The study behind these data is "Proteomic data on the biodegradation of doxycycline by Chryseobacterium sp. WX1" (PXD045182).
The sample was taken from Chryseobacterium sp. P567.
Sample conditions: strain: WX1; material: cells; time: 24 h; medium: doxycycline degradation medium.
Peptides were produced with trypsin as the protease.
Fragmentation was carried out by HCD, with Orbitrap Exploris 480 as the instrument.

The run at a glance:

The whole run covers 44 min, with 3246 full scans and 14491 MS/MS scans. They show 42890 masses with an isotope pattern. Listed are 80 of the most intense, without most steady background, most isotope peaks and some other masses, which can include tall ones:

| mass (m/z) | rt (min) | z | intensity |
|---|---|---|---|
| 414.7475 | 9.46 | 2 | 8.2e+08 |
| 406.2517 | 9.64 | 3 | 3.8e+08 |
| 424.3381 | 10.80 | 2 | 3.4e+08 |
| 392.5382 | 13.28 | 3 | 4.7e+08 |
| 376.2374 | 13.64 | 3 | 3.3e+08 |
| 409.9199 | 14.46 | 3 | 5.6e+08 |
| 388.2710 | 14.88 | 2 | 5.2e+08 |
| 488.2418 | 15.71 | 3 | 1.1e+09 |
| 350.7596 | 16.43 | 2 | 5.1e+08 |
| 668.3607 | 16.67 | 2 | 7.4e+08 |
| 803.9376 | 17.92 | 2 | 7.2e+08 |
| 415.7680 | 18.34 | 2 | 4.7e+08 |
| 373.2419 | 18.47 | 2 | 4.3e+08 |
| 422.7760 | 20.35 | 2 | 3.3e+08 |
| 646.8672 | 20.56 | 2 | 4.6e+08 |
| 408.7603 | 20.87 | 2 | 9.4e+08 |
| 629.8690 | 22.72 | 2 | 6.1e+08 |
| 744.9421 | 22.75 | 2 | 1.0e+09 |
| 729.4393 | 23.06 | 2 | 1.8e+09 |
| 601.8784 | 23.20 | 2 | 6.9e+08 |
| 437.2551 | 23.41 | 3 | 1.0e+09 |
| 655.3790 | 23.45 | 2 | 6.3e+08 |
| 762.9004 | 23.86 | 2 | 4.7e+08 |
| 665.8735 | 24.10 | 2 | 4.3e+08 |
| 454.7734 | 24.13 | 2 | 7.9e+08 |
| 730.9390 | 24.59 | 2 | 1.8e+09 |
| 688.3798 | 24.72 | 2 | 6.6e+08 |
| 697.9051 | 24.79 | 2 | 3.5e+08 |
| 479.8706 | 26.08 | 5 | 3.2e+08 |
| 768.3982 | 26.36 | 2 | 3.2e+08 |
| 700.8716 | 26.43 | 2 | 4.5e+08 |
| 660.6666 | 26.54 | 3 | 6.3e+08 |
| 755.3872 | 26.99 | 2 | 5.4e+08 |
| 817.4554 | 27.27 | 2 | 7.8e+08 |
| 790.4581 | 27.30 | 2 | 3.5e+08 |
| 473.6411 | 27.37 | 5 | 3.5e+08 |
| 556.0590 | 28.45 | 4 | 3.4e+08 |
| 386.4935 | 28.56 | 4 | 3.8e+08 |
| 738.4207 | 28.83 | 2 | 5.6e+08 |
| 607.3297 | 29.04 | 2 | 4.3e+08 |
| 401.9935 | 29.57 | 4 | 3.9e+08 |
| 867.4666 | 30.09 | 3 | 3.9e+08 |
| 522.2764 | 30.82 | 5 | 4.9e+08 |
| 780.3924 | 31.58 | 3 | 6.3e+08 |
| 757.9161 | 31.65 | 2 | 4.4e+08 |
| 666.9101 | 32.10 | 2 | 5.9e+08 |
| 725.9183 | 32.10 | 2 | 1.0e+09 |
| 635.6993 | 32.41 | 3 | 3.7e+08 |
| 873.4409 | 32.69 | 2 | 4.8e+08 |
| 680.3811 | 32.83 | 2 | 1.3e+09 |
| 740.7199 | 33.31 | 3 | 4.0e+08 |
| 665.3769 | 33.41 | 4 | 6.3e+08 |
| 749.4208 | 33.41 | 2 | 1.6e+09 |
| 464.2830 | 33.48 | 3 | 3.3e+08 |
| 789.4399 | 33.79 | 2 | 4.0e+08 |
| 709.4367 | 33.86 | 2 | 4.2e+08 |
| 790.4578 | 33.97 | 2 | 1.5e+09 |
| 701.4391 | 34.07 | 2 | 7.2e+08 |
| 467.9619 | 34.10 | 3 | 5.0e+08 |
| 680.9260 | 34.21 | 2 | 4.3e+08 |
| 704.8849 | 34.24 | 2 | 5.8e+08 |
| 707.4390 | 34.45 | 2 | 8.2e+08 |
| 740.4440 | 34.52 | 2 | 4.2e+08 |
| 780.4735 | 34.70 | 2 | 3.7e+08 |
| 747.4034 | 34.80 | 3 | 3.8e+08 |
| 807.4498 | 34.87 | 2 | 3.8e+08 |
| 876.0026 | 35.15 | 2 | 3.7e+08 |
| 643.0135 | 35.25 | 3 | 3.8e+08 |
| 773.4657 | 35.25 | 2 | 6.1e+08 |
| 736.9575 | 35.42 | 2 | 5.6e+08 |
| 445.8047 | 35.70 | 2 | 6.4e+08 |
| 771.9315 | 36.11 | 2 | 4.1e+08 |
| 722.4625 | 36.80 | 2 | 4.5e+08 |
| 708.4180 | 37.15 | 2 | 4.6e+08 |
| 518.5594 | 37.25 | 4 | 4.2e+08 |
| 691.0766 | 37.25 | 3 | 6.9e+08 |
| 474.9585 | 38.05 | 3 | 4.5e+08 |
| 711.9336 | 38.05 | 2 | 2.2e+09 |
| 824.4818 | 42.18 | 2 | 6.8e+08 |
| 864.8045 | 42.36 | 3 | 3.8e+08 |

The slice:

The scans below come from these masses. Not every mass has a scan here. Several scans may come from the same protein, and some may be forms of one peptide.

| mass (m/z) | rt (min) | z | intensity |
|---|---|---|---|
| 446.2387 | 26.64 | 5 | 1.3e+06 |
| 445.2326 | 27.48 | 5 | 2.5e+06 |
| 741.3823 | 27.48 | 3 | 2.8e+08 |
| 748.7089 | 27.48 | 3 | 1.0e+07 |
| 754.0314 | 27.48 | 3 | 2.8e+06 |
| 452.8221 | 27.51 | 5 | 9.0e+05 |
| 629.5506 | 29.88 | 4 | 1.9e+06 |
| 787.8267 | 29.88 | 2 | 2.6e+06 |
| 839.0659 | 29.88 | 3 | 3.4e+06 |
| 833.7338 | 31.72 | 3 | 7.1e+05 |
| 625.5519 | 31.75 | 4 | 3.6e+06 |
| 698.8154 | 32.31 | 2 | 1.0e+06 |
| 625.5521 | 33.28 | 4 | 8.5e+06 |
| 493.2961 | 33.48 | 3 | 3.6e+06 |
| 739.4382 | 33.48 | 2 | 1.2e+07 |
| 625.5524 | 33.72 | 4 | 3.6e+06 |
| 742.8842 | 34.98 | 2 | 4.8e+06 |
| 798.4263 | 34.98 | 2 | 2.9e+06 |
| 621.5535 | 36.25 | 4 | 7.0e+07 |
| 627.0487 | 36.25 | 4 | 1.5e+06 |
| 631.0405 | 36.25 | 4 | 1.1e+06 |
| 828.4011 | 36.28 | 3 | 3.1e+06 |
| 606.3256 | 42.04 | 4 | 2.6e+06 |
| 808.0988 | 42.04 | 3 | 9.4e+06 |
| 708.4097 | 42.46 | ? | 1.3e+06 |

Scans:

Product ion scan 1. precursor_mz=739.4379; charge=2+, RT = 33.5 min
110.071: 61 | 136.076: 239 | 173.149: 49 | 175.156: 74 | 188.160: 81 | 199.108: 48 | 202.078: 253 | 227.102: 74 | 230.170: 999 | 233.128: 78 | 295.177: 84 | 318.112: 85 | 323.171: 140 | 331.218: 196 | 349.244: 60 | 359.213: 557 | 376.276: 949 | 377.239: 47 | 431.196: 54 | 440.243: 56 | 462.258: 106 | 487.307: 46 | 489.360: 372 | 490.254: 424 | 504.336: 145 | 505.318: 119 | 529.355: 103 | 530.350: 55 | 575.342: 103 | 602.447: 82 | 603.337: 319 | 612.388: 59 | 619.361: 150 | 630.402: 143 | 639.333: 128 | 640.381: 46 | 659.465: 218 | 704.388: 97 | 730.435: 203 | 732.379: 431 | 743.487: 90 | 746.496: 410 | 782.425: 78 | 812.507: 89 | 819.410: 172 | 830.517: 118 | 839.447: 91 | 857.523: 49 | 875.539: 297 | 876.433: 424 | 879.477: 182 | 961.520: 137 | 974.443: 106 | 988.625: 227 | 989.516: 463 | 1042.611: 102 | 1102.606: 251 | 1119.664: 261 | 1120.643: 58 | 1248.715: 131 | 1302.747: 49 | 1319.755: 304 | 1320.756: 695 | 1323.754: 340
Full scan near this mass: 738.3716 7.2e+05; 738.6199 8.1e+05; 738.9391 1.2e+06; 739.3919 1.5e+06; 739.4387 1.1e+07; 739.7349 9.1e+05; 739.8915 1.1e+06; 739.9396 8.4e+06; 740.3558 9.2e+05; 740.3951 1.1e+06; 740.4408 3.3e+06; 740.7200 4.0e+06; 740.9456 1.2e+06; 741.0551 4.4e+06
What each peak is: [(376.276, "y1 +K(tmt)"), (489.360, "y2 +I"), (602.447, "y3 +I"), (659.465, "y4 +G"), (746.496, "y5 +S"), (875.539, "y6 +E"), (988.625, "y7 +L"), (1119.664, "y8 +M"), (359.213, "b1 +(tmt)-E"), (490.254, "b2 +M"), (603.337, "b3 +L"), (732.379, "b4 +E"), (819.410, "b5 +S"), (876.433, "b6 +G"), (989.516, "b7 +I"), (1102.606, "b8 +I"), (857.523, "y6-H2O"), (331.218, "a1"), (462.258, "a2"), (575.342, "a3"), (704.388, "a4"), (961.520, "a7"), (730.435, "p-H2O^2"), (230.170, "whole tag")]
ID: (tmt)-EMLESGIIK(tmt) (prob. 0.99)

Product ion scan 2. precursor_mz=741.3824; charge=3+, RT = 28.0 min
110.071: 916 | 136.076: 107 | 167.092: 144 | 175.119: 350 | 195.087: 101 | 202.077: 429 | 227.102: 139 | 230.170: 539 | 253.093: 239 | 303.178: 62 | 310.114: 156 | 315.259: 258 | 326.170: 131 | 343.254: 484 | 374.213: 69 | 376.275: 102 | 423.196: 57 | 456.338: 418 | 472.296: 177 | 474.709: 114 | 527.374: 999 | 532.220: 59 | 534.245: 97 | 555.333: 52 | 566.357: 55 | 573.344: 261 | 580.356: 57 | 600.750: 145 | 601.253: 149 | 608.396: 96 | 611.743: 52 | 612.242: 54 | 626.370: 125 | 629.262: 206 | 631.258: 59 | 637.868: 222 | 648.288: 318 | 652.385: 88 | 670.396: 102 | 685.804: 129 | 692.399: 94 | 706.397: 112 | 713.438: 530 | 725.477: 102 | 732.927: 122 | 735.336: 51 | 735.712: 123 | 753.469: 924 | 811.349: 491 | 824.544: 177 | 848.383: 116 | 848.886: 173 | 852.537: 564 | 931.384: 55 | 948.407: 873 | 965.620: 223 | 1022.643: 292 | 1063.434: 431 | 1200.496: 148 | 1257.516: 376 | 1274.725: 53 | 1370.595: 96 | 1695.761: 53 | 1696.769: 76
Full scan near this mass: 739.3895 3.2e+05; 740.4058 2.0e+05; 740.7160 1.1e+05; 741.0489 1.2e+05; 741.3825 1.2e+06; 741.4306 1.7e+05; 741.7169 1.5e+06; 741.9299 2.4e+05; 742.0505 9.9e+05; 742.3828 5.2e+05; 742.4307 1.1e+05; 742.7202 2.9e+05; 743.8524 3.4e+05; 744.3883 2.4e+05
What each peak is: [(175.119, "y1 +R"), (303.178, "y2 +Q"), (374.213, "y3 +A"), (534.245, "y4 +C(cam)"), (648.288, "y5 +N"), (811.349, "y6 +Y"), (948.407, "y7 +H"), (474.709, "y7^2"), (1063.434, "y8 +D"), (532.220, "y8^2"), (1200.496, "y9 +H"), (600.750, "y9^2"), (1257.516, "y10 +G"), (629.262, "y10^2"), (1370.595, "y11 +I"), (685.804, "y11^2"), (735.336, "y12^2 +V"), (1695.761, "y14 +PE"), (848.383, "y14^2"), (343.254, "b1 +(tmt)-I"), (456.338, "b2 +L"), (527.374, "b3 +A"), (753.469, "b5 +PE"), (852.537, "b6 +V"), (965.620, "b7 +I"), (1022.643, "b8 +G"), (580.356, "b9^2 +H"), (1274.725, "b10 +D"), (637.868, "b10^2"), (706.397, "b11^2 +H"), (631.258, "y5-NH3"), (931.384, "y7-NH3"), (315.259, "a1"), (725.477, "a5"), (824.544, "a6"), (735.712, "p-NH3^3"), (167.092, "int. GH-CO"), (195.087, "int. GH"), (227.102, "int. PE"), (253.093, "int. HD"), (310.114, "int. GHD"), (326.170, "int. PEV"), (423.196, "int. IGHD"), (110.071, "imm(H)"), (136.076, "imm(Y)"), (230.170, "whole tag"), (601.253, "y9^2 isotope"), (848.886, "y14^2 isotope"), (1696.769, "y14 isotope")]
ID: (tmt)-ILAPEVIGHDHYNC(cam)AQR (prob. 0.99)

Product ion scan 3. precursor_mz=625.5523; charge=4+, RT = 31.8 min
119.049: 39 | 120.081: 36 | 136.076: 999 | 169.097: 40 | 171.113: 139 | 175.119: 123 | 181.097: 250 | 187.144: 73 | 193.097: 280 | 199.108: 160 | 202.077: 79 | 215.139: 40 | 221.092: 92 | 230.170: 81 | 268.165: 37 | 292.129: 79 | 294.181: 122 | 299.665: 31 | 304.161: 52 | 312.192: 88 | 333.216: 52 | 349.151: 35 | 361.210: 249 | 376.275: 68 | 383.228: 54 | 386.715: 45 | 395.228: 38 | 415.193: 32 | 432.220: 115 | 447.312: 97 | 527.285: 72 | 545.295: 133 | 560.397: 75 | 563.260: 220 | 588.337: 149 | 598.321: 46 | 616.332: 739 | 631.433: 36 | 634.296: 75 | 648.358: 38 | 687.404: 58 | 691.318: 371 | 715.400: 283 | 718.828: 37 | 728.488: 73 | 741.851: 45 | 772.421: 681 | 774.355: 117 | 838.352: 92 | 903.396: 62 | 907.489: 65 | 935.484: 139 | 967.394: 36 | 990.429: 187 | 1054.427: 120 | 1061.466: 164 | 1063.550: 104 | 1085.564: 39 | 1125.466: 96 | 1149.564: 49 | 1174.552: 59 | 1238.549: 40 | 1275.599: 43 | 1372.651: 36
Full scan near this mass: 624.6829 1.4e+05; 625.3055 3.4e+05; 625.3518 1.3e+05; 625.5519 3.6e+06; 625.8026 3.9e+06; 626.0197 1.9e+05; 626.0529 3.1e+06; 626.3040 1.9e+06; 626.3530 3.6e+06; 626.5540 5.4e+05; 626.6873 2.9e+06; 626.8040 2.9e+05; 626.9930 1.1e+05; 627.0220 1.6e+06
What each peak is: [(175.119, "y1 +R"), (304.161, "y2 +E"), (432.220, "y3 +Q"), (563.260, "y4 +M"), (634.296, "y5 +A"), (691.318, "y6 +G"), (838.352, "y7 +M(ox)"), (967.394, "y8 +E"), (1054.427, "y9 +S"), (1125.466, "y10 +A"), (1238.549, "y11 +L"), (718.828, "y13^2 +PT"), (361.210, "b1 +(tmt)-M"), (545.295, "b3 +PS"), (616.332, "b4 +A"), (715.400, "b5 +V"), (772.421, "b6 +G"), (935.484, "b7 +Y"), (1063.550, "b8 +Q"), (415.193, "y3-NH3"), (774.355, "y7-CH4SO"), (903.396, "y8-CH4SO"), (990.429, "y9-CH4SO"), (1061.466, "y10-CH4SO"), (1174.552, "y11-CH4SO"), (1275.599, "y12-CH4SO"), (1372.651, "y13-CH4SO"), (527.285, "b3-H2O"), (598.321, "b4-H2O"), (333.216, "a1"), (588.337, "a4"), (687.404, "a5"), (907.489, "a7"), (171.113, "int. AV"), (181.097, "int. PT-H2O"), (187.144, "int. TL-CO"), (193.097, "int. GY-CO"), (199.108, "int. PT"), (215.139, "int. TL"), (221.092, "int. GY"), (292.129, "int. YQ"), (294.181, "int. PTL-H2O"), (312.192, "int. PTL"), (349.151, "int. GYQ"), (383.228, "int. PTLA"), (136.076, "imm(Y)"), (230.170, "whole tag")]
ID: (tmt)-MPSAVGYQPTLASEM(ox)GAMQER (prob. 0.99)

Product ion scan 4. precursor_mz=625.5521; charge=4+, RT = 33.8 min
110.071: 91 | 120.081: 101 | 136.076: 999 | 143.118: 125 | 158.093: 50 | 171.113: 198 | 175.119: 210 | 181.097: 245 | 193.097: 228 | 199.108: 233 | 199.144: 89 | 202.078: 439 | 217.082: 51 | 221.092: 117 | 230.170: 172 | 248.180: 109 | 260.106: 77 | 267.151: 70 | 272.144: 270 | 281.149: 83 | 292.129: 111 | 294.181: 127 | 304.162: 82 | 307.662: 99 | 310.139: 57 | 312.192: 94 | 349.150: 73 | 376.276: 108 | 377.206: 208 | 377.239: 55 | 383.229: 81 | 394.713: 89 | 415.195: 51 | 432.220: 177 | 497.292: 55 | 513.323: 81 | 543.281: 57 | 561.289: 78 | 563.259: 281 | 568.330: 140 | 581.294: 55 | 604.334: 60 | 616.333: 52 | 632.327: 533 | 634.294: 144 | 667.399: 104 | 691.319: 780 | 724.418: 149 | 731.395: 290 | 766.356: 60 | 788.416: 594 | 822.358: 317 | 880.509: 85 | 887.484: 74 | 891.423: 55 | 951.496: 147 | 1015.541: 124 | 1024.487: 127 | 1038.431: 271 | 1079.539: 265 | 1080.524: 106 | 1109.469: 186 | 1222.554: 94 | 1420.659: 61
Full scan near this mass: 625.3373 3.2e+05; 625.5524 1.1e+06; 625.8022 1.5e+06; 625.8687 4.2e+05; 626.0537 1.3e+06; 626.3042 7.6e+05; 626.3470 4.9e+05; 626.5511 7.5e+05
The same precursor as scan 3, but 2 min later. A modification may sit on another residue here, which would move the fragments between the two sites. The peaks in common include scan 3's y1, y2, y3, y4, y5 and y6.
What each peak is: [(175.119, "y1 +R"), (304.162, "y2 +E"), (432.220, "y3 +Q"), (563.259, "y4 +M"), (634.294, "y5 +A"), (691.319, "y6 +G"), (822.358, "y7 +M"), (1038.431, "y9 +SE"), (1109.469, "y10 +A"), (1222.554, "y11 +L"), (1420.659, "y13 +PT"), (377.206, "b1 +(tmt)-M(ox)"), (561.289, "b3 +PS"), (632.327, "b4 +A"), (731.395, "b5 +V"), (788.416, "b6 +G"), (1079.539, "b8 +YQ"), (158.093, "y1-NH3"), (415.195, "y3-NH3"), (497.292, "b3-CH4SO"), (543.281, "b3-H2O"), (568.330, "b4-CH4SO"), (667.399, "b5-CH4SO"), (724.418, "b6-CH4SO"), (887.484, "b7-CH4SO"), (1015.541, "b8-CH4SO"), (604.334, "a4"), (143.118, "int. AV-CO"), (171.113, "int. AV"), (181.097, "int. PT-H2O"), (193.097, "int. GY-CO"), (199.108, "int. PT"), (217.082, "int. SE"), (221.092, "int. GY"), (260.106, "int. MQ"), (292.129, "int. YQ"), (294.181, "int. PTL-H2O"), (312.192, "int. PTL"), (349.150, "int. GYQ"), (383.229, "int. PTLA"), (136.076, "imm(Y)"), (230.170, "whole tag")]
ID: (tmt)-M(ox)PSAVGYQPTLASEMGAMQER (prob. 0.99)

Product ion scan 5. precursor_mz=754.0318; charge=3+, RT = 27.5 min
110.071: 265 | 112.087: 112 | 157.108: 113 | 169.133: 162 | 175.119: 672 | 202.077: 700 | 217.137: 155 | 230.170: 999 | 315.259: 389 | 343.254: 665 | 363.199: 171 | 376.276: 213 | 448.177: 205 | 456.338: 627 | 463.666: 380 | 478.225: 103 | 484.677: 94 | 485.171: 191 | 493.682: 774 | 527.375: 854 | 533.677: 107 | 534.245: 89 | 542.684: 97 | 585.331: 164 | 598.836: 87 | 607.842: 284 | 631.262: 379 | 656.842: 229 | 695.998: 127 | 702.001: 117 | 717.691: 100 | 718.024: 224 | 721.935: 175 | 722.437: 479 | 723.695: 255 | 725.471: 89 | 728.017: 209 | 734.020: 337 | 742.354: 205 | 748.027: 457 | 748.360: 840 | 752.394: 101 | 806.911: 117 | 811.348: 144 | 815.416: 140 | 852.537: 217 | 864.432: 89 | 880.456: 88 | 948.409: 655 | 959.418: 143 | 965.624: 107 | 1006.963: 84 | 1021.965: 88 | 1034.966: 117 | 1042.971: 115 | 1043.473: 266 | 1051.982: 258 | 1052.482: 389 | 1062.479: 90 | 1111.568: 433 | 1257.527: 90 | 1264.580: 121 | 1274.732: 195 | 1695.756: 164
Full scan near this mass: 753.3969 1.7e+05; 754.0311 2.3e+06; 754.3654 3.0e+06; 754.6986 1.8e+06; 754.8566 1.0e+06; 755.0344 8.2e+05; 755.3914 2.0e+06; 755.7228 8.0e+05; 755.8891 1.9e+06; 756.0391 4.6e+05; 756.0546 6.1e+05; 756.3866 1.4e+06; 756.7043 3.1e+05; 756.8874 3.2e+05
Against scan 2, this peptide measures about 37.95 Da heavier. The peaks in common include that scan's b2, b3, b6, b7, y1, y4, y6 and y7. Moved by the same mass, divided by the ion's charge: scan 2's b10^2 to 656.842.
What each peak is: [(175.119, "y1 +R"), (534.245, "y4 +C(cam)AQ"), (811.348, "y6 +YN"), (948.409, "y7 +H"), (959.418, "y16^2"), (343.254, "b1 +(tmt)-I"), (456.338, "b2 +L"), (527.375, "b3 +A"), (852.537, "b6 +PEV"), (965.624, "b7 +I"), (656.842, "b10^2 +GHD(ca)"), (157.108, "y1-H2O"), (631.262, "y5-NH3"), (542.684, "y8-NH3^2"), (1034.966, "b16-NH3^2"), (315.259, "a1"), (748.027, "p-H2O^3"), (748.360, "p-NH3^3"), (110.071, "imm(H)"), (112.087, "imm(R-NH3)"), (230.170, "whole tag")]
ID: (tmt)-ILAPEVIGHDHYNC(cam)AQR and a calcium ion in place of two protons (+37.947 Da), position not fixed by the fragments (prob. 0.90)

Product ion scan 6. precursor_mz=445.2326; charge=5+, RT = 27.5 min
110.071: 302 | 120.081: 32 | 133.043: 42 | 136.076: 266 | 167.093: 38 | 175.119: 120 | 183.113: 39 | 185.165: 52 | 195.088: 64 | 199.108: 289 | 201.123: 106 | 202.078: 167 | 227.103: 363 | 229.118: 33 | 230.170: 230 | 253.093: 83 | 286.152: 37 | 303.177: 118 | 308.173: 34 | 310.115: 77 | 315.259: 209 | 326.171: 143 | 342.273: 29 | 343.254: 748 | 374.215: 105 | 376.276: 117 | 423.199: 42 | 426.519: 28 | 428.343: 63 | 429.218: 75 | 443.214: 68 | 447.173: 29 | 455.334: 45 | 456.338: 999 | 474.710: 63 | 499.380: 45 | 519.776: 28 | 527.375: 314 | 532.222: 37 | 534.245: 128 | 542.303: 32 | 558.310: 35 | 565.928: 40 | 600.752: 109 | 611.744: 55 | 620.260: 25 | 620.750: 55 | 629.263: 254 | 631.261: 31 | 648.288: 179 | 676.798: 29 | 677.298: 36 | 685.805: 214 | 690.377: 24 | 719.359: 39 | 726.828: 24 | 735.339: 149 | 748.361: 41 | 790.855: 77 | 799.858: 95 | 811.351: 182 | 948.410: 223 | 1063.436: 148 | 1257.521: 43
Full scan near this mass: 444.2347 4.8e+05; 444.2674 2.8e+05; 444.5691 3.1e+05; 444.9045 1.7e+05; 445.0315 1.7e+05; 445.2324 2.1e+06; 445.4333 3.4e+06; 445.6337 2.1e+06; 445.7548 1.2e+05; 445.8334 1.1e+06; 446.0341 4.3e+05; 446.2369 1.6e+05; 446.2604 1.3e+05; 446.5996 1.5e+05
The same neutral mass as scan 2, in a different charge state. The peaks in common include scan 2's y7^2, y8, y8^2, y9^2, y10, y10^2, y11^2 and y12^2.
What each peak is: [(175.119, "y1 +R"), (303.177, "y2 +Q"), (374.215, "y3 +A"), (534.245, "y4 +C(cam)"), (648.288, "y5 +N"), (811.351, "y6 +Y"), (948.410, "y7 +H"), (474.710, "y7^2"), (1063.436, "y8 +D"), (532.222, "y8^2"), (600.752, "y9^2 +H"), (1257.521, "y10 +G"), (629.263, "y10^2"), (685.805, "y11^2 +I"), (735.339, "y12^2 +V"), (799.858, "y13^2 +E"), (565.928, "y14^3 +P"), (343.254, "b1 +(tmt)-I"), (456.338, "b2 +L"), (527.375, "b3 +A"), (286.152, "y2-NH3"), (631.261, "y5-NH3"), (620.260, "y10-H2O^2"), (620.750, "y10-NH3^2"), (676.798, "y11-H2O^2"), (677.298, "y11-NH3^2"), (726.828, "y12-NH3^2"), (790.855, "y13-H2O^2"), (315.259, "a1"), (428.343, "a2"), (499.380, "a3"), (167.093, "int. GH-CO"), (195.088, "int. GH"), (199.108, "int. PE-CO"), (201.123, "int. EV-CO"), (227.103, "int. PE"), (229.118, "int. EV"), (253.093, "int. HD"), (308.173, "int. IGH"), (310.115, "int. GHD"), (326.171, "int. PEV"), (423.199, "int. IGHD"), (447.173, "int. GHDH"), (110.071, "imm(H)"), (133.043, "imm(C(cam))"), (136.076, "imm(Y)"), (230.170, "whole tag")]
ID: (tmt)-ILAPEVIGHDHYNC(cam)AQR (prob. 0.99)

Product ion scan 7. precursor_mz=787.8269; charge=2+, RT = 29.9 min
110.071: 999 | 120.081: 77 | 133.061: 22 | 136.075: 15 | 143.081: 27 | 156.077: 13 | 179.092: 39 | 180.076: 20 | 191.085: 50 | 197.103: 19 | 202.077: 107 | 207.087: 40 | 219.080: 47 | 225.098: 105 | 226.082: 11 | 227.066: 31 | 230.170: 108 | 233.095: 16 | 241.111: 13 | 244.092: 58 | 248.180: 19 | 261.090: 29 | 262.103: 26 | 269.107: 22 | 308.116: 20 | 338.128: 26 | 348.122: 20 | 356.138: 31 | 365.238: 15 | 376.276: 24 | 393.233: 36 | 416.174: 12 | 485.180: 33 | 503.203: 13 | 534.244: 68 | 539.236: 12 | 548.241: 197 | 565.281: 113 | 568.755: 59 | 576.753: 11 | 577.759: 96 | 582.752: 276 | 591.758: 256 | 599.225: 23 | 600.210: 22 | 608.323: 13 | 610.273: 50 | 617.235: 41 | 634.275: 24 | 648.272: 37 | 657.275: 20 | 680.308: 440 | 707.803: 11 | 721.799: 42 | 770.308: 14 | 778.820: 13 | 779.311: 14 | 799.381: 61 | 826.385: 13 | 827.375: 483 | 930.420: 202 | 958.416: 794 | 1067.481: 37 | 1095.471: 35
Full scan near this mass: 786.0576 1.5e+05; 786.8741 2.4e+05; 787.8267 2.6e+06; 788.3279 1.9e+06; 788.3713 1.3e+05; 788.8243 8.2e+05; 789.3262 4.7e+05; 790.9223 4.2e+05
What each peak is: [(133.061, "y1 +N"), (262.103, "y2 +E"), (617.235, "y5 +HSM"), (393.233, "b1 +(tmt)-Y"), (565.281, "b3 +GD"), (680.308, "b4 +D"), (827.375, "b5 +F"), (958.416, "b6 +M"), (1095.471, "b7 +H"), (548.241, "b7^2"), (591.758, "b8^2 +S"), (657.275, "b9^2 +M"), (721.799, "b10^2 +E"), (244.092, "y2-H2O"), (599.225, "y5-H2O"), (600.210, "y5-NH3"), (539.236, "b7-H2O^2"), (582.752, "b8-H2O^2"), (648.272, "b9-H2O^2"), (365.238, "a1"), (799.381, "a5"), (930.420, "a6"), (1067.481, "a7"), (778.820, "p-H2O^2"), (779.311, "p-NH3^2"), (191.085, "int. SM-CO"), (197.103, "int. HS-CO"), (207.087, "int. HS-H2O"), (219.080, "int. SM"), (225.098, "int. HS"), (233.095, "int. ME-CO"), (241.111, "int. MH-CO"), (261.090, "int. ME"), (269.107, "int. MH"), (338.128, "int. MHS-H2O"), (348.122, "int. SME"), (356.138, "int. MHS"), (416.174, "int. FMH"), (485.180, "int. HSME"), (503.203, "int. FMHS"), (110.071, "imm(H)"), (120.081, "imm(F)"), (136.075, "imm(Y)"), (230.170, "whole tag")]
ID: (tmt)-YGDDFMHSMEN (prob. 0.99)

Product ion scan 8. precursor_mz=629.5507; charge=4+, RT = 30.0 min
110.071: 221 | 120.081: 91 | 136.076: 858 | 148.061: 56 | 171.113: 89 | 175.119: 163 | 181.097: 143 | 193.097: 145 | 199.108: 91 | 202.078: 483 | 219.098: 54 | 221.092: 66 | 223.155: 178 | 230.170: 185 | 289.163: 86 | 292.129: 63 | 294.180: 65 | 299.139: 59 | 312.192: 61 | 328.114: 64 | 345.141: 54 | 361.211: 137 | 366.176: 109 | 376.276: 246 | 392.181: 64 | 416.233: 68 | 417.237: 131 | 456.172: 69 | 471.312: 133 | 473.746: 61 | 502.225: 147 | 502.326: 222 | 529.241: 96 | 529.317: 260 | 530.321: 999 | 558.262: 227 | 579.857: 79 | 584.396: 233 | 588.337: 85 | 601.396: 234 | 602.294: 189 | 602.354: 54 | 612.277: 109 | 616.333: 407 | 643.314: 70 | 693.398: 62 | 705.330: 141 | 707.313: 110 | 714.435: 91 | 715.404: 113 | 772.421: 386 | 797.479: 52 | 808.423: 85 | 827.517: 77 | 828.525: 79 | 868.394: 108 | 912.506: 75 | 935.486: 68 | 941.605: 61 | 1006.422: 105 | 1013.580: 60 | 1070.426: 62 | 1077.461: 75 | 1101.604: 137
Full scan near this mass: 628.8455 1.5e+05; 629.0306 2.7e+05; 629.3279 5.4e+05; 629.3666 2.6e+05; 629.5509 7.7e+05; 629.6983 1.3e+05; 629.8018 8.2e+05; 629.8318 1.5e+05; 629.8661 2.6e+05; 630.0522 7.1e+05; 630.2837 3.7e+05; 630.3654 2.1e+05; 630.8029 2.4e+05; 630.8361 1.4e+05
Relative to scan 3, the neutral mass is about 15.99 Da heavier. Shared peaks include that scan's b1, b4, b5, b6, b7 and y1. Moved by the same mass: that scan's y6 to 707.313, y9 to 1070.426.
What each peak is: [(175.119, "y1 +R"), (707.313, "y6"), (1070.426, "y9 +SEM(ox)"), (361.211, "b1 +(tmt)-M"), (616.333, "b4 +PSA"), (715.404, "b5 +V"), (772.421, "b6 +G"), (935.486, "b7 +Y"), (643.314, "y6-CH4SO"), (1006.422, "y9-CH4SO"), (1077.461, "y10-CH4SO"), (588.337, "a4"), (294.180, "int. PTL-H2O"), (312.192, "int. PTL"), (136.076, "imm(Y)"), (230.170, "whole tag")]
ID: (tmt)-MPSAVGYQPTLASEM(ox)GAM(ox)QER (prob. 0.90)

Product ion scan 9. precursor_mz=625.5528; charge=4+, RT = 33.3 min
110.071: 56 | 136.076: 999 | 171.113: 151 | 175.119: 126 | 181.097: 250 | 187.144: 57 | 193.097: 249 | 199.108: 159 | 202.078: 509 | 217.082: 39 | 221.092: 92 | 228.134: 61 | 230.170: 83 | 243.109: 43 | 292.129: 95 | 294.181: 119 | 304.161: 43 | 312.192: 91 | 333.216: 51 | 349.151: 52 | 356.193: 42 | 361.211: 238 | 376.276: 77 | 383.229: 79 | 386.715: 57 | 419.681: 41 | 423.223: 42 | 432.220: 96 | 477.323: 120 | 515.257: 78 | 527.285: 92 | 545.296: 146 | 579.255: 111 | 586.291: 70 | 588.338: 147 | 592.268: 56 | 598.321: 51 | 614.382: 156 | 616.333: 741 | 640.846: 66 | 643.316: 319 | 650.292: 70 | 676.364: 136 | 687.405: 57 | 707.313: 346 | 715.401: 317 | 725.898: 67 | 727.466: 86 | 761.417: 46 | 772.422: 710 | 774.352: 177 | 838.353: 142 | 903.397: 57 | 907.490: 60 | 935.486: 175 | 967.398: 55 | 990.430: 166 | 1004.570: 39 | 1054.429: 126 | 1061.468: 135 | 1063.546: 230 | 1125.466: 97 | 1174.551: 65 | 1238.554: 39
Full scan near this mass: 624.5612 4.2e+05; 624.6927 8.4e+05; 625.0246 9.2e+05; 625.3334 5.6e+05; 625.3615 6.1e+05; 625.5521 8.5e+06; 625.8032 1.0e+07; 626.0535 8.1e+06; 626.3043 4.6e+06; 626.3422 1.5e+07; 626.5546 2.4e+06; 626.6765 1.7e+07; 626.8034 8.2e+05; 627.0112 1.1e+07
Same precursor as scan 3, but 2 min later. A modification may sit on another residue here, which would move the fragments between the two sites. Recurring here: scan 3's y1, y2, y3, y7, y8, y9, y10 and y11.
What each peak is: [(175.119, "y1 +R"), (304.161, "y2 +E"), (432.220, "y3 +Q"), (579.255, "y4 +M(ox)"), (650.292, "y5 +A"), (707.313, "y6 +G"), (838.353, "y7 +M"), (419.681, "y7^2"), (967.398, "y8 +E"), (1054.429, "y9 +S"), (1125.466, "y10 +A"), (1238.554, "y11 +L"), (361.211, "b1 +(tmt)-M"), (545.296, "b3 +PS"), (616.333, "b4 +A"), (715.401, "b5 +V"), (772.422, "b6 +G"), (935.486, "b7 +Y"), (1063.546, "b8 +Q"), (515.257, "y4-CH4SO"), (586.291, "y5-CH4SO"), (643.316, "y6-CH4SO"), (903.397, "y8-CH4SO"), (990.430, "y9-CH4SO"), (1061.468, "y10-CH4SO"), (1174.551, "y11-CH4SO"), (774.352, "y14-NH3^2"), (527.285, "b3-H2O"), (598.321, "b4-H2O"), (333.216, "a1"), (588.338, "a4"), (687.405, "a5"), (907.490, "a7"), (171.113, "int. AV"), (181.097, "int. PT-H2O"), (193.097, "int. GY-CO"), (199.108, "int. PT"), (217.082, "int. SE"), (221.092, "int. GY"), (228.134, "int. AVG"), (292.129, "int. YQ"), (294.181, "int. PTL-H2O"), (312.192, "int. PTL"), (349.151, "int. GYQ"), (383.229, "int. PTLA"), (136.076, "imm(Y)"), (230.170, "whole tag")]
ID: (tmt)-MPSAVGYQPTLASEMGAM(ox)QER (prob. 0.99)

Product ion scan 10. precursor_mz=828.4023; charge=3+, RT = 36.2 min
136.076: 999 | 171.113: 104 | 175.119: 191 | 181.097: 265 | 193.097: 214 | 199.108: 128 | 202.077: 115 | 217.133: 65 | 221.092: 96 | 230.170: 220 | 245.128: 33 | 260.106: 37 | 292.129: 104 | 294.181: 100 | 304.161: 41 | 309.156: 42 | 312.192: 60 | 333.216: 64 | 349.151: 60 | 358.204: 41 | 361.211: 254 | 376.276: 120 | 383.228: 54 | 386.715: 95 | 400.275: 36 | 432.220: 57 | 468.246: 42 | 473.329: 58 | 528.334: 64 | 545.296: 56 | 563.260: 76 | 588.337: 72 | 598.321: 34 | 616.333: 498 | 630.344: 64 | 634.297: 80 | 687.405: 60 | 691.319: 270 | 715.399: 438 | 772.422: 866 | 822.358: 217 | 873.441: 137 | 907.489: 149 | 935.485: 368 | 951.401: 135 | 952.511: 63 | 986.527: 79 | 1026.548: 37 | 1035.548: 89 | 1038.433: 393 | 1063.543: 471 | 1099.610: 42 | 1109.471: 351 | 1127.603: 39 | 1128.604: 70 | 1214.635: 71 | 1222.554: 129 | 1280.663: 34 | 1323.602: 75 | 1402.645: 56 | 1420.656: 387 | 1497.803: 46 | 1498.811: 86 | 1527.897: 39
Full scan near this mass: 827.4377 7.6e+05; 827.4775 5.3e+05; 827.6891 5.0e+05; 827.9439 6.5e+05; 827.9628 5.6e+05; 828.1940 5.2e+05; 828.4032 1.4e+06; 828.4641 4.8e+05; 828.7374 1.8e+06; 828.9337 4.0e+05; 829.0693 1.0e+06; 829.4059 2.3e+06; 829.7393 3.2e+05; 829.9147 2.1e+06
Relative to scan 4, the neutral mass is about 15.99 Da lighter. Recurring here: scan 4's y4, y5, y6, y7, y9, y10, y11 and y13. Moved by the same mass: scan 4's b1 to 361.211, b3 to 545.296, b4 to 616.333, b5 to 715.399, b6 to 772.422.
What each peak is: [(175.119, "y1 +R"), (304.161, "y2 +E"), (432.220, "y3 +Q"), (563.260, "y4 +M"), (634.297, "y5 +A"), (691.319, "y6 +G"), (822.358, "y7 +M"), (951.401, "y8 +E"), (1038.433, "y9 +S"), (1109.471, "y10 +A"), (1222.554, "y11 +L"), (1323.602, "y12 +T"), (1420.656, "y13 +P"), (361.211, "b1 +(tmt)-M"), (545.296, "b3 +PS"), (616.333, "b4 +A"), (715.399, "b5 +V"), (772.422, "b6 +G"), (935.485, "b7 +Y"), (1063.543, "b8 +Q"), (1402.645, "y13-H2O"), (598.321, "b4-H2O"), (333.216, "a1"), (588.337, "a4"), (687.405, "a5"), (907.489, "a7"), (1035.548, "a8"), (171.113, "int. AV"), (181.097, "int. PT-H2O"), (193.097, "int. GY-CO"), (199.108, "int. PT"), (221.092, "int. GY"), (260.106, "int. MQ"), (292.129, "int. YQ"), (294.181, "int. PTL-H2O"), (312.192, "int. PTL"), (349.151, "int. GYQ"), (383.228, "int. PTLA"), (136.076, "imm(Y)"), (230.170, "whole tag")]
ID: (tmt)-MPSAVGYQPTLASEMGAMQER (prob. 0.99)

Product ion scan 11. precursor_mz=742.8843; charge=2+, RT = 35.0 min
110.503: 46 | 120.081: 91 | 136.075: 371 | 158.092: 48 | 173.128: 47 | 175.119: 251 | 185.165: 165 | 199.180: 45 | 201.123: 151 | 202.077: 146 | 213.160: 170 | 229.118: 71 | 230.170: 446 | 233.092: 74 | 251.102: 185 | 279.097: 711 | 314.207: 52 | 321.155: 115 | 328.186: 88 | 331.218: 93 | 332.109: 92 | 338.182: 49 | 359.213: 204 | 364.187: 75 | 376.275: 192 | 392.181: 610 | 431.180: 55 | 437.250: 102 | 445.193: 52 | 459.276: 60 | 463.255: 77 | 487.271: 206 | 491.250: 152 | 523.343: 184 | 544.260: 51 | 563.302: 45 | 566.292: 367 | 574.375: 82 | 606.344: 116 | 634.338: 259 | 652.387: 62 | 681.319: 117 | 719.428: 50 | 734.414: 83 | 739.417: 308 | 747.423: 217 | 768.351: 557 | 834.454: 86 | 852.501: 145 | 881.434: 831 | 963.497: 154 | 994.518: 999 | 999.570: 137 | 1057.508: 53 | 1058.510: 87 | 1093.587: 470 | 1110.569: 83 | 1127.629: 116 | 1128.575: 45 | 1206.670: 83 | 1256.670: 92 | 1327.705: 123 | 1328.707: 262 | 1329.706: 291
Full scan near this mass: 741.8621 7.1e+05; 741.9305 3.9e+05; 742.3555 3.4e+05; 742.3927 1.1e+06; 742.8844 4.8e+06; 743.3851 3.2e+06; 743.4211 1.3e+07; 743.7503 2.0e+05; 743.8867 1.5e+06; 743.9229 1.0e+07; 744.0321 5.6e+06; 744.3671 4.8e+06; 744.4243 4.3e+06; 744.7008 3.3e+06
What each peak is: [(175.119, "y1 +R"), (338.182, "y2 +Y"), (437.250, "y3 +V"), (566.292, "y4 +E"), (681.319, "y5 +D"), (768.351, "y6 +S"), (881.434, "y7 +I"), (994.518, "y8 +I"), (1093.587, "y9 +V"), (1206.670, "y10 +I"), (279.097, "b2 +YD"), (392.181, "b3 +I"), (491.250, "b4 +V"), (158.092, "y1-NH3"), (321.155, "y2-NH3"), (251.102, "a2"), (364.187, "a3"), (463.255, "a4"), (173.128, "int. IS-CO"), (185.165, "int. IV-CO"), (201.123, "int. IS"), (213.160, "int. IV"), (229.118, "int. DI"), (314.207, "int. IIS"), (328.186, "int. DIV"), (332.109, "int. SDE"), (431.180, "int. SDEV"), (445.193, "int. ISDE"), (136.075, "imm(Y)")]
ID: YDIVIISDEVYR (prob. 0.99)

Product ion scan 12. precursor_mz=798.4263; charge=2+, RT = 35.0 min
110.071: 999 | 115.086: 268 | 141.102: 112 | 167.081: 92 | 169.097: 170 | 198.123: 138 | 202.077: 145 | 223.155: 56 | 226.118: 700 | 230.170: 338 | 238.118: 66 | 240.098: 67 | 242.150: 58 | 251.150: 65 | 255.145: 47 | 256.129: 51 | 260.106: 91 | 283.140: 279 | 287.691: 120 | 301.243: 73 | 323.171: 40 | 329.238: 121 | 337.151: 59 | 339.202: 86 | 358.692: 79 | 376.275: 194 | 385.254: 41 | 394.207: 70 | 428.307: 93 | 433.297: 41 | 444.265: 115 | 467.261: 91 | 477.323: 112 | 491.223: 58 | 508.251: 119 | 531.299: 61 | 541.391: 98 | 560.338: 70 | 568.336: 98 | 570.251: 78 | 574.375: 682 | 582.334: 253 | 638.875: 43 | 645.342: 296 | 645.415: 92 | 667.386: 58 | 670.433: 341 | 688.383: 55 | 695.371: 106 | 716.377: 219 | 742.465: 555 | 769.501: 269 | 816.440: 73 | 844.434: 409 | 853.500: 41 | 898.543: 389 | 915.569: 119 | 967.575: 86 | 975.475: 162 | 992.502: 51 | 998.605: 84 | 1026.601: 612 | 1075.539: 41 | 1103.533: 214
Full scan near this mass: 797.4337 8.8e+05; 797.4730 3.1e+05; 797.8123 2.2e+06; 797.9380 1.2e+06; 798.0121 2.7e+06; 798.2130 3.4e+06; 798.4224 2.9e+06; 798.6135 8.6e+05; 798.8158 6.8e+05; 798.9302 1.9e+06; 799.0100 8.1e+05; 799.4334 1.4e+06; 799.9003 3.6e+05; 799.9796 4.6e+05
What each peak is: [(570.251, "y5"), (329.238, "b1 +(tmt)-V"), (428.307, "b2 +V"), (541.391, "b3 +L"), (670.433, "b4 +E"), (769.501, "b5 +V"), (898.543, "b6 +E"), (1026.601, "b7 +Q"), (582.334, "b8^2 +H"), (638.875, "b9^2 +I"), (667.386, "b10^2 +G"), (301.243, "a1"), (998.605, "a7"), (508.251, "int. EQHI"), (110.071, "imm(H)"), (230.170, "whole tag")]
ID: (tmt)-VVLEVEQHIGED (prob. 0.99)

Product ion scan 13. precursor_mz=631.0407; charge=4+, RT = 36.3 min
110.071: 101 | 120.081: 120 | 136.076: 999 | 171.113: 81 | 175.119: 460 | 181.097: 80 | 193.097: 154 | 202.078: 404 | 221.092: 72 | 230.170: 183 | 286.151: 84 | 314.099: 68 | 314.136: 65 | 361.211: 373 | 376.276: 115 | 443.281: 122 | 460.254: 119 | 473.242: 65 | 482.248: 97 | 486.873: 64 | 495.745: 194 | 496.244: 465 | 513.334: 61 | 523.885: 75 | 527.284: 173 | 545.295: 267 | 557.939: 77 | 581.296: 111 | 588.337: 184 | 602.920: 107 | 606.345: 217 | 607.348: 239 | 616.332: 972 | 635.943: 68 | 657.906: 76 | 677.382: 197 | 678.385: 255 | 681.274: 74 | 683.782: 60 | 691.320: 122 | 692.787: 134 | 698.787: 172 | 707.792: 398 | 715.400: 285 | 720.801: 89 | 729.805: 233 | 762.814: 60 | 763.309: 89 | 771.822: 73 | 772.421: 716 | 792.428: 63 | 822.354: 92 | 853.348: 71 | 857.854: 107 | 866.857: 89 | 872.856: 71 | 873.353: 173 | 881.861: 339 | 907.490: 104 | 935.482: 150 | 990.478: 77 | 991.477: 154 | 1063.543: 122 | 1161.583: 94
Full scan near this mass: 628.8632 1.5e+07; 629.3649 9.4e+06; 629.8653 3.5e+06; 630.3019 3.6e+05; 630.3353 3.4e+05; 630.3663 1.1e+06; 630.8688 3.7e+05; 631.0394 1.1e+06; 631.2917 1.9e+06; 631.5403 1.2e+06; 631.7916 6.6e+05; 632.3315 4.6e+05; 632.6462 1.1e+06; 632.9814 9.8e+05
Compared with scan 10, this peptide measures about 37.95 Da heavier. Recurring here: that scan's b4, b5, b6, b7, b8, y1, y6 and y7.
What each peak is: [(175.119, "y1 +R"), (691.320, "y6"), (822.354, "y7 +M"), (681.274, "y12^2"), (729.805, "y13^2 +P"), (361.211, "b1 +(tmt)-M"), (545.295, "b3 +PS"), (616.332, "b4 +A"), (715.400, "b5 +V"), (772.421, "b6 +G"), (935.482, "b7 +Y"), (1063.543, "b8 +Q"), (286.151, "y2-H2O"), (720.801, "y13-H2O^2"), (866.857, "y15-NH3^2"), (527.284, "b3-H2O"), (588.337, "a4"), (907.490, "a7"), (171.113, "int. AV"), (193.097, "int. GY-CO"), (221.092, "int. GY"), (136.076, "imm(Y)"), (230.170, "whole tag")]
ID: (tmt)-MPSAVGYQPTLASEMGAMQER + a calcium ion in place of two protons (+37.947 Da) (site open) (prob. 0.90)

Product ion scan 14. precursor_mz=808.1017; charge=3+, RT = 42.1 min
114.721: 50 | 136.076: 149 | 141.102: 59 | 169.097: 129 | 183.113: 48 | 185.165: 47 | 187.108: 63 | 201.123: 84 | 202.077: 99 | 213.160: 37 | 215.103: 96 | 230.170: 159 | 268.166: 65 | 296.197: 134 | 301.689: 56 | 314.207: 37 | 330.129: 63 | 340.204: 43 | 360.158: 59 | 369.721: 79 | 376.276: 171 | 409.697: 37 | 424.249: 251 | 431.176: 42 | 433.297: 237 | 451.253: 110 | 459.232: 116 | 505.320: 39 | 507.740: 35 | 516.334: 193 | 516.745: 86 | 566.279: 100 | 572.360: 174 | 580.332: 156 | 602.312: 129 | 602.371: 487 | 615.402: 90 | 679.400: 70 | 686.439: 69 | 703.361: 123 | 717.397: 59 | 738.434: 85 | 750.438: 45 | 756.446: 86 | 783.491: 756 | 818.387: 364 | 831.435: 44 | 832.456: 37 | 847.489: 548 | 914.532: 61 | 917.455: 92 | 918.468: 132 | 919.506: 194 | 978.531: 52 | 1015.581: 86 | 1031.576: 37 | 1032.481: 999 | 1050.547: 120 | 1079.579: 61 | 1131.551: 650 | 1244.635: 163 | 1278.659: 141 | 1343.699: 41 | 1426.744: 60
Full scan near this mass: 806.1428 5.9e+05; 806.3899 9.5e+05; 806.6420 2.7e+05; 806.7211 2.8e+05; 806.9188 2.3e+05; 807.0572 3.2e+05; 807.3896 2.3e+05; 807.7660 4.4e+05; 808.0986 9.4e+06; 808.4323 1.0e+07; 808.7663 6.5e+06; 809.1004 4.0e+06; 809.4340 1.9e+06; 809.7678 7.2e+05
What each peak is: [(376.276, "y1 +K(tmt)"), (433.297, "y2 +G"), (580.332, "y3 +M(ox)"), (679.400, "y4 +V"), (340.204, "y4^2"), (750.438, "y5 +A"), (847.489, "y6 +P"), (424.249, "y6^2"), (978.531, "y7 +M"), (1079.579, "y8 +T"), (602.312, "b3 +(tmt)-EGW"), (703.361, "b4 +T"), (818.387, "b5 +D"), (917.455, "b6 +V"), (1032.481, "b7 +D"), (1131.551, "b8 +V"), (1244.635, "b9 +I"), (1343.699, "b10 +V"), (516.334, "y3-CH4SO"), (615.402, "y4-CH4SO"), (686.439, "y5-CH4SO"), (783.491, "y6-CH4SO"), (914.532, "y7-CH4SO"), (1015.581, "y8-CH4SO"), (1426.744, "b11-H2O"), (141.102, "int. PA-CO"), (169.097, "int. PA"), (183.113, "int. VT-H2O"), (185.165, "int. VI-CO"), (187.108, "int. DV-CO"), (201.123, "int. VT"), (213.160, "int. VI"), (215.103, "int. DV"), (268.166, "int. PAV"), (296.197, "int. IVT-H2O"), (314.207, "int. IVT"), (330.129, "int. DVD"), (431.176, "int. TDVD"), (230.170, "whole tag")]
ID: (tmt)-EGWTDVDVIVTMPAVM(ox)GK(tmt) (prob. 0.90)

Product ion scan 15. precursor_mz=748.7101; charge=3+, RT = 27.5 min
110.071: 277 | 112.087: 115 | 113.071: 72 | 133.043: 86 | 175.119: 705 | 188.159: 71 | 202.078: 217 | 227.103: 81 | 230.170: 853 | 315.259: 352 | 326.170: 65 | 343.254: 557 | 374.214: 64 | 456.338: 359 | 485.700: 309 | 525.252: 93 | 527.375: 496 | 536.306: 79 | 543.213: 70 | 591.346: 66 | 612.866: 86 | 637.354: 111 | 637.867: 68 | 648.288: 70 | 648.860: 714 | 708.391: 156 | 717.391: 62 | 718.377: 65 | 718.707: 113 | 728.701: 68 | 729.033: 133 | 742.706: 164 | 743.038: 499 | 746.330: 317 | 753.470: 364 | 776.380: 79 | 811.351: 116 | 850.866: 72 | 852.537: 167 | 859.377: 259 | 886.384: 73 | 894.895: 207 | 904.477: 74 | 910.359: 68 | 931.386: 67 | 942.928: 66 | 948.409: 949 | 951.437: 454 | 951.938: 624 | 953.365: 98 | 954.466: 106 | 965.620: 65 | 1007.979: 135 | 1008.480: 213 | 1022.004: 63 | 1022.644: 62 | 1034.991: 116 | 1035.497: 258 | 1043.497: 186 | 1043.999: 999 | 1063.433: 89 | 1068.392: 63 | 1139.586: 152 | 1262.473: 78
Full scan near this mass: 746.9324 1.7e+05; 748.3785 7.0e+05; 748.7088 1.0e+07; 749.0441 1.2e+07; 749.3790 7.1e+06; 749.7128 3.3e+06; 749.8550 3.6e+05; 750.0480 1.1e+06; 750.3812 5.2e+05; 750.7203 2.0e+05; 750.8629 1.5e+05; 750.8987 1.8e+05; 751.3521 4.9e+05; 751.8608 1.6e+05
Against scan 6, this peptide measures about 21.98 Da heavier. Shared peaks include that scan's b1, b2, b3, y1, y3, y5, y6 and y7. Shifted by that mass, divided by the ion's charge: that scan's y8^2 to 543.213, y12^2 to 746.330.
What each peak is: [(175.119, "y1 +R"), (374.214, "y3 +AQ"), (648.288, "y5 +NC(cam)"), (811.351, "y6 +Y"), (948.409, "y7 +H"), (543.213, "y8^2 +D(na)"), (746.330, "y12^2"), (859.377, "y14^2 +PE"), (894.895, "y15^2 +A"), (951.437, "y16^2 +L"), (343.254, "b1 +(tmt)-I"), (456.338, "b2 +L"), (527.375, "b3 +A"), (753.470, "b5 +PE"), (852.537, "b6 +V"), (965.620, "b7 +I"), (1022.644, "b8 +G"), (648.860, "b10^2 +HD(na)"), (717.391, "b11^2 +H"), (1035.497, "b16^2"), (931.386, "y7-NH3"), (1068.392, "y8-NH3"), (1262.473, "y10-NH3"), (850.866, "y14-NH3^2"), (886.384, "y15-NH3^2"), (942.928, "y16-NH3^2"), (708.391, "b11-H2O^2"), (315.259, "a1"), (742.706, "p-H2O^3"), (743.038, "p-NH3^3"), (227.103, "int. PE"), (326.170, "int. PEV"), (110.071, "imm(H)"), (112.087, "imm(R-NH3)"), (133.043, "imm(C(cam))"), (230.170, "whole tag"), (951.938, "y16^2 isotope")]
ID: (tmt)-ILAPEVIGHDHYNC(cam)AQR + a sodium ion in place of a proton (+21.982 Da) (site open) (prob. 0.90)

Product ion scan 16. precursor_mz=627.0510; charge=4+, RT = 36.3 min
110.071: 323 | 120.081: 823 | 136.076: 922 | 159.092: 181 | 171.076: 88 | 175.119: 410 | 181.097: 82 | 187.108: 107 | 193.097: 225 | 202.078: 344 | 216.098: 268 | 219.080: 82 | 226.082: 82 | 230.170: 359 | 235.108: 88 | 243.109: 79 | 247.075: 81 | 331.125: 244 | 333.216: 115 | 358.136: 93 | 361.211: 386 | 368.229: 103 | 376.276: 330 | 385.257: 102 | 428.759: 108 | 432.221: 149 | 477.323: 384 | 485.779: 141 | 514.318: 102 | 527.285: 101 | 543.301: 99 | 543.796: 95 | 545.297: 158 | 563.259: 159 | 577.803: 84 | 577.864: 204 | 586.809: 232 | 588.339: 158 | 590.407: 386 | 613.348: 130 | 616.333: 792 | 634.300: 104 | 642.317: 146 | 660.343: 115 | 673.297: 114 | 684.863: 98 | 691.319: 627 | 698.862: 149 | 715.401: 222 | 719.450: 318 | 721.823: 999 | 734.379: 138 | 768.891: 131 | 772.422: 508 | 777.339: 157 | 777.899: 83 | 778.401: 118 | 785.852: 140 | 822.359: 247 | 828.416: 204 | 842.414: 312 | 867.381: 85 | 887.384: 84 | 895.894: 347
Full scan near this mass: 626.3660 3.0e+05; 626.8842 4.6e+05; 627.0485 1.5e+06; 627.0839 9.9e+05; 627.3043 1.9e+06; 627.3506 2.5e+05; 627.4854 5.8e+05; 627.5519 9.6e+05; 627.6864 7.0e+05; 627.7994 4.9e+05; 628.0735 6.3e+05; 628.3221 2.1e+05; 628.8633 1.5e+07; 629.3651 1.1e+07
Against scan 10, the neutral mass is about 21.99 Da heavier. The peaks in common include scan 10's b5, b6, y1, y3, y4, y5, y6 and y7.
What each peak is: [(175.119, "y1 +R"), (432.221, "y3 +QE"), (563.259, "y4 +M"), (634.300, "y5 +A"), (691.319, "y6 +G"), (822.359, "y7 +M"), (673.297, "y12^2"), (721.823, "y13^2 +P"), (785.852, "y14^2 +Q"), (867.381, "y15^2 +Y"), (895.894, "y16^2 +G"), (361.211, "b1 +(tmt)-M"), (545.297, "b3 +PS"), (616.333, "b4 +A"), (715.401, "b5 +V"), (772.422, "b6 +G"), (777.339, "y14-NH3^2"), (887.384, "y16-NH3^2"), (527.285, "b3-H2O"), (333.216, "a1"), (588.339, "a4"), (136.076, "imm(Y)"), (230.170, "whole tag")]
ID: (tmt)-MPSAVGYQPTLASEMGAMQER + a sodium ion in place of a proton (+21.982 Da) (site open) (prob. 0.90)

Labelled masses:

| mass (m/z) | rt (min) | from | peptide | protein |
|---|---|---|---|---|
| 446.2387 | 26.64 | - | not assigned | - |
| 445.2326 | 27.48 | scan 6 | (tmt)-ILAPEVIGHDHYNC(cam)AQR | atpD |
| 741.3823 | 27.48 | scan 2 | (tmt)-ILAPEVIGHDHYNC(cam)AQR | atpD |
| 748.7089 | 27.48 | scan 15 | (tmt)-ILAPEVIGHDHYNC(cam)AQR and a sodium ion in place of a proton (+21.982 Da), position not fixed by the fragments | atpD |
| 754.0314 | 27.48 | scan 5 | (tmt)-ILAPEVIGHDHYNC(cam)AQR, carrying a calcium ion in place of two protons (+37.947 Da) at an undetermined site | atpD |
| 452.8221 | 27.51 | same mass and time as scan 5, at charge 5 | (tmt)-ILAPEVIGHDHYNC(cam)AQR, carrying a calcium ion in place of two protons (+37.947 Da) at an undetermined site | atpD |
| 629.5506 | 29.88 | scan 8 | (tmt)-MPSAVGYQPTLASEM(ox)GAM(ox)QER | atpD |
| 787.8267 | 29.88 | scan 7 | (tmt)-YGDDFMHSMEN | atpD |
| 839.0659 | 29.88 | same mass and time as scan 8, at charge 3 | (tmt)-MPSAVGYQPTLASEM(ox)GAM(ox)QER | atpD |
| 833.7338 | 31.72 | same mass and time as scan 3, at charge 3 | (tmt)-MPSAVGYQPTLASEM(ox)GAMQER | atpD |
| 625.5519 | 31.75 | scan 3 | (tmt)-MPSAVGYQPTLASEM(ox)GAMQER | atpD |
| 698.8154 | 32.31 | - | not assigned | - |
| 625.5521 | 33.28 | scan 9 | (tmt)-MPSAVGYQPTLASEMGAM(ox)QER | atpD |
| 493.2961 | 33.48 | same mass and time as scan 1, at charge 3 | (tmt)-EMLESGIIK(tmt) | atpD |
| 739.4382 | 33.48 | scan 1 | (tmt)-EMLESGIIK(tmt) | atpD |
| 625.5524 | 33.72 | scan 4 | (tmt)-M(ox)PSAVGYQPTLASEMGAMQER | atpD |
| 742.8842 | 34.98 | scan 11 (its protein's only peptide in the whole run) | YDIVIISDEVYR | Pyridoxal phosphate-dependent aminotransferase (A0AAD0YW12) (rests on one peptide) |
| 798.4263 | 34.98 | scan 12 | (tmt)-VVLEVEQHIGED | atpD |
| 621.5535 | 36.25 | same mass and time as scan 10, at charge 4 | (tmt)-MPSAVGYQPTLASEMGAMQER | atpD |
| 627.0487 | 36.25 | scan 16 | (tmt)-MPSAVGYQPTLASEMGAMQER with a sodium ion in place of a proton (+21.982 Da); the site is not settled | atpD |
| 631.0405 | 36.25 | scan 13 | (tmt)-MPSAVGYQPTLASEMGAMQER and a calcium ion in place of two protons (+37.947 Da), position not fixed by the fragments | atpD |
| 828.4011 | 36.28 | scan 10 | (tmt)-MPSAVGYQPTLASEMGAMQER | atpD |
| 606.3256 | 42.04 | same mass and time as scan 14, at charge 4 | (tmt)-EGWTDVDVIVTMPAVM(ox)GK(tmt) | rplA |
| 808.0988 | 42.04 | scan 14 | (tmt)-EGWTDVDVIVTMPAVM(ox)GK(tmt) | rplA |
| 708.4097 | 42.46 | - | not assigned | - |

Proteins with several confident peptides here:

- Scans 1, 2, 3, 4, 5, 6, 7, 8, 9, 10, 12, 13, 15 and 16: 5 peptides of ATP synthase subunit beta (atpD, A0A411DN17, Chryseobacterium indologenes). These scans cover residues 44-55, 198-217, 299-319 and 381-397 of its 502 residues.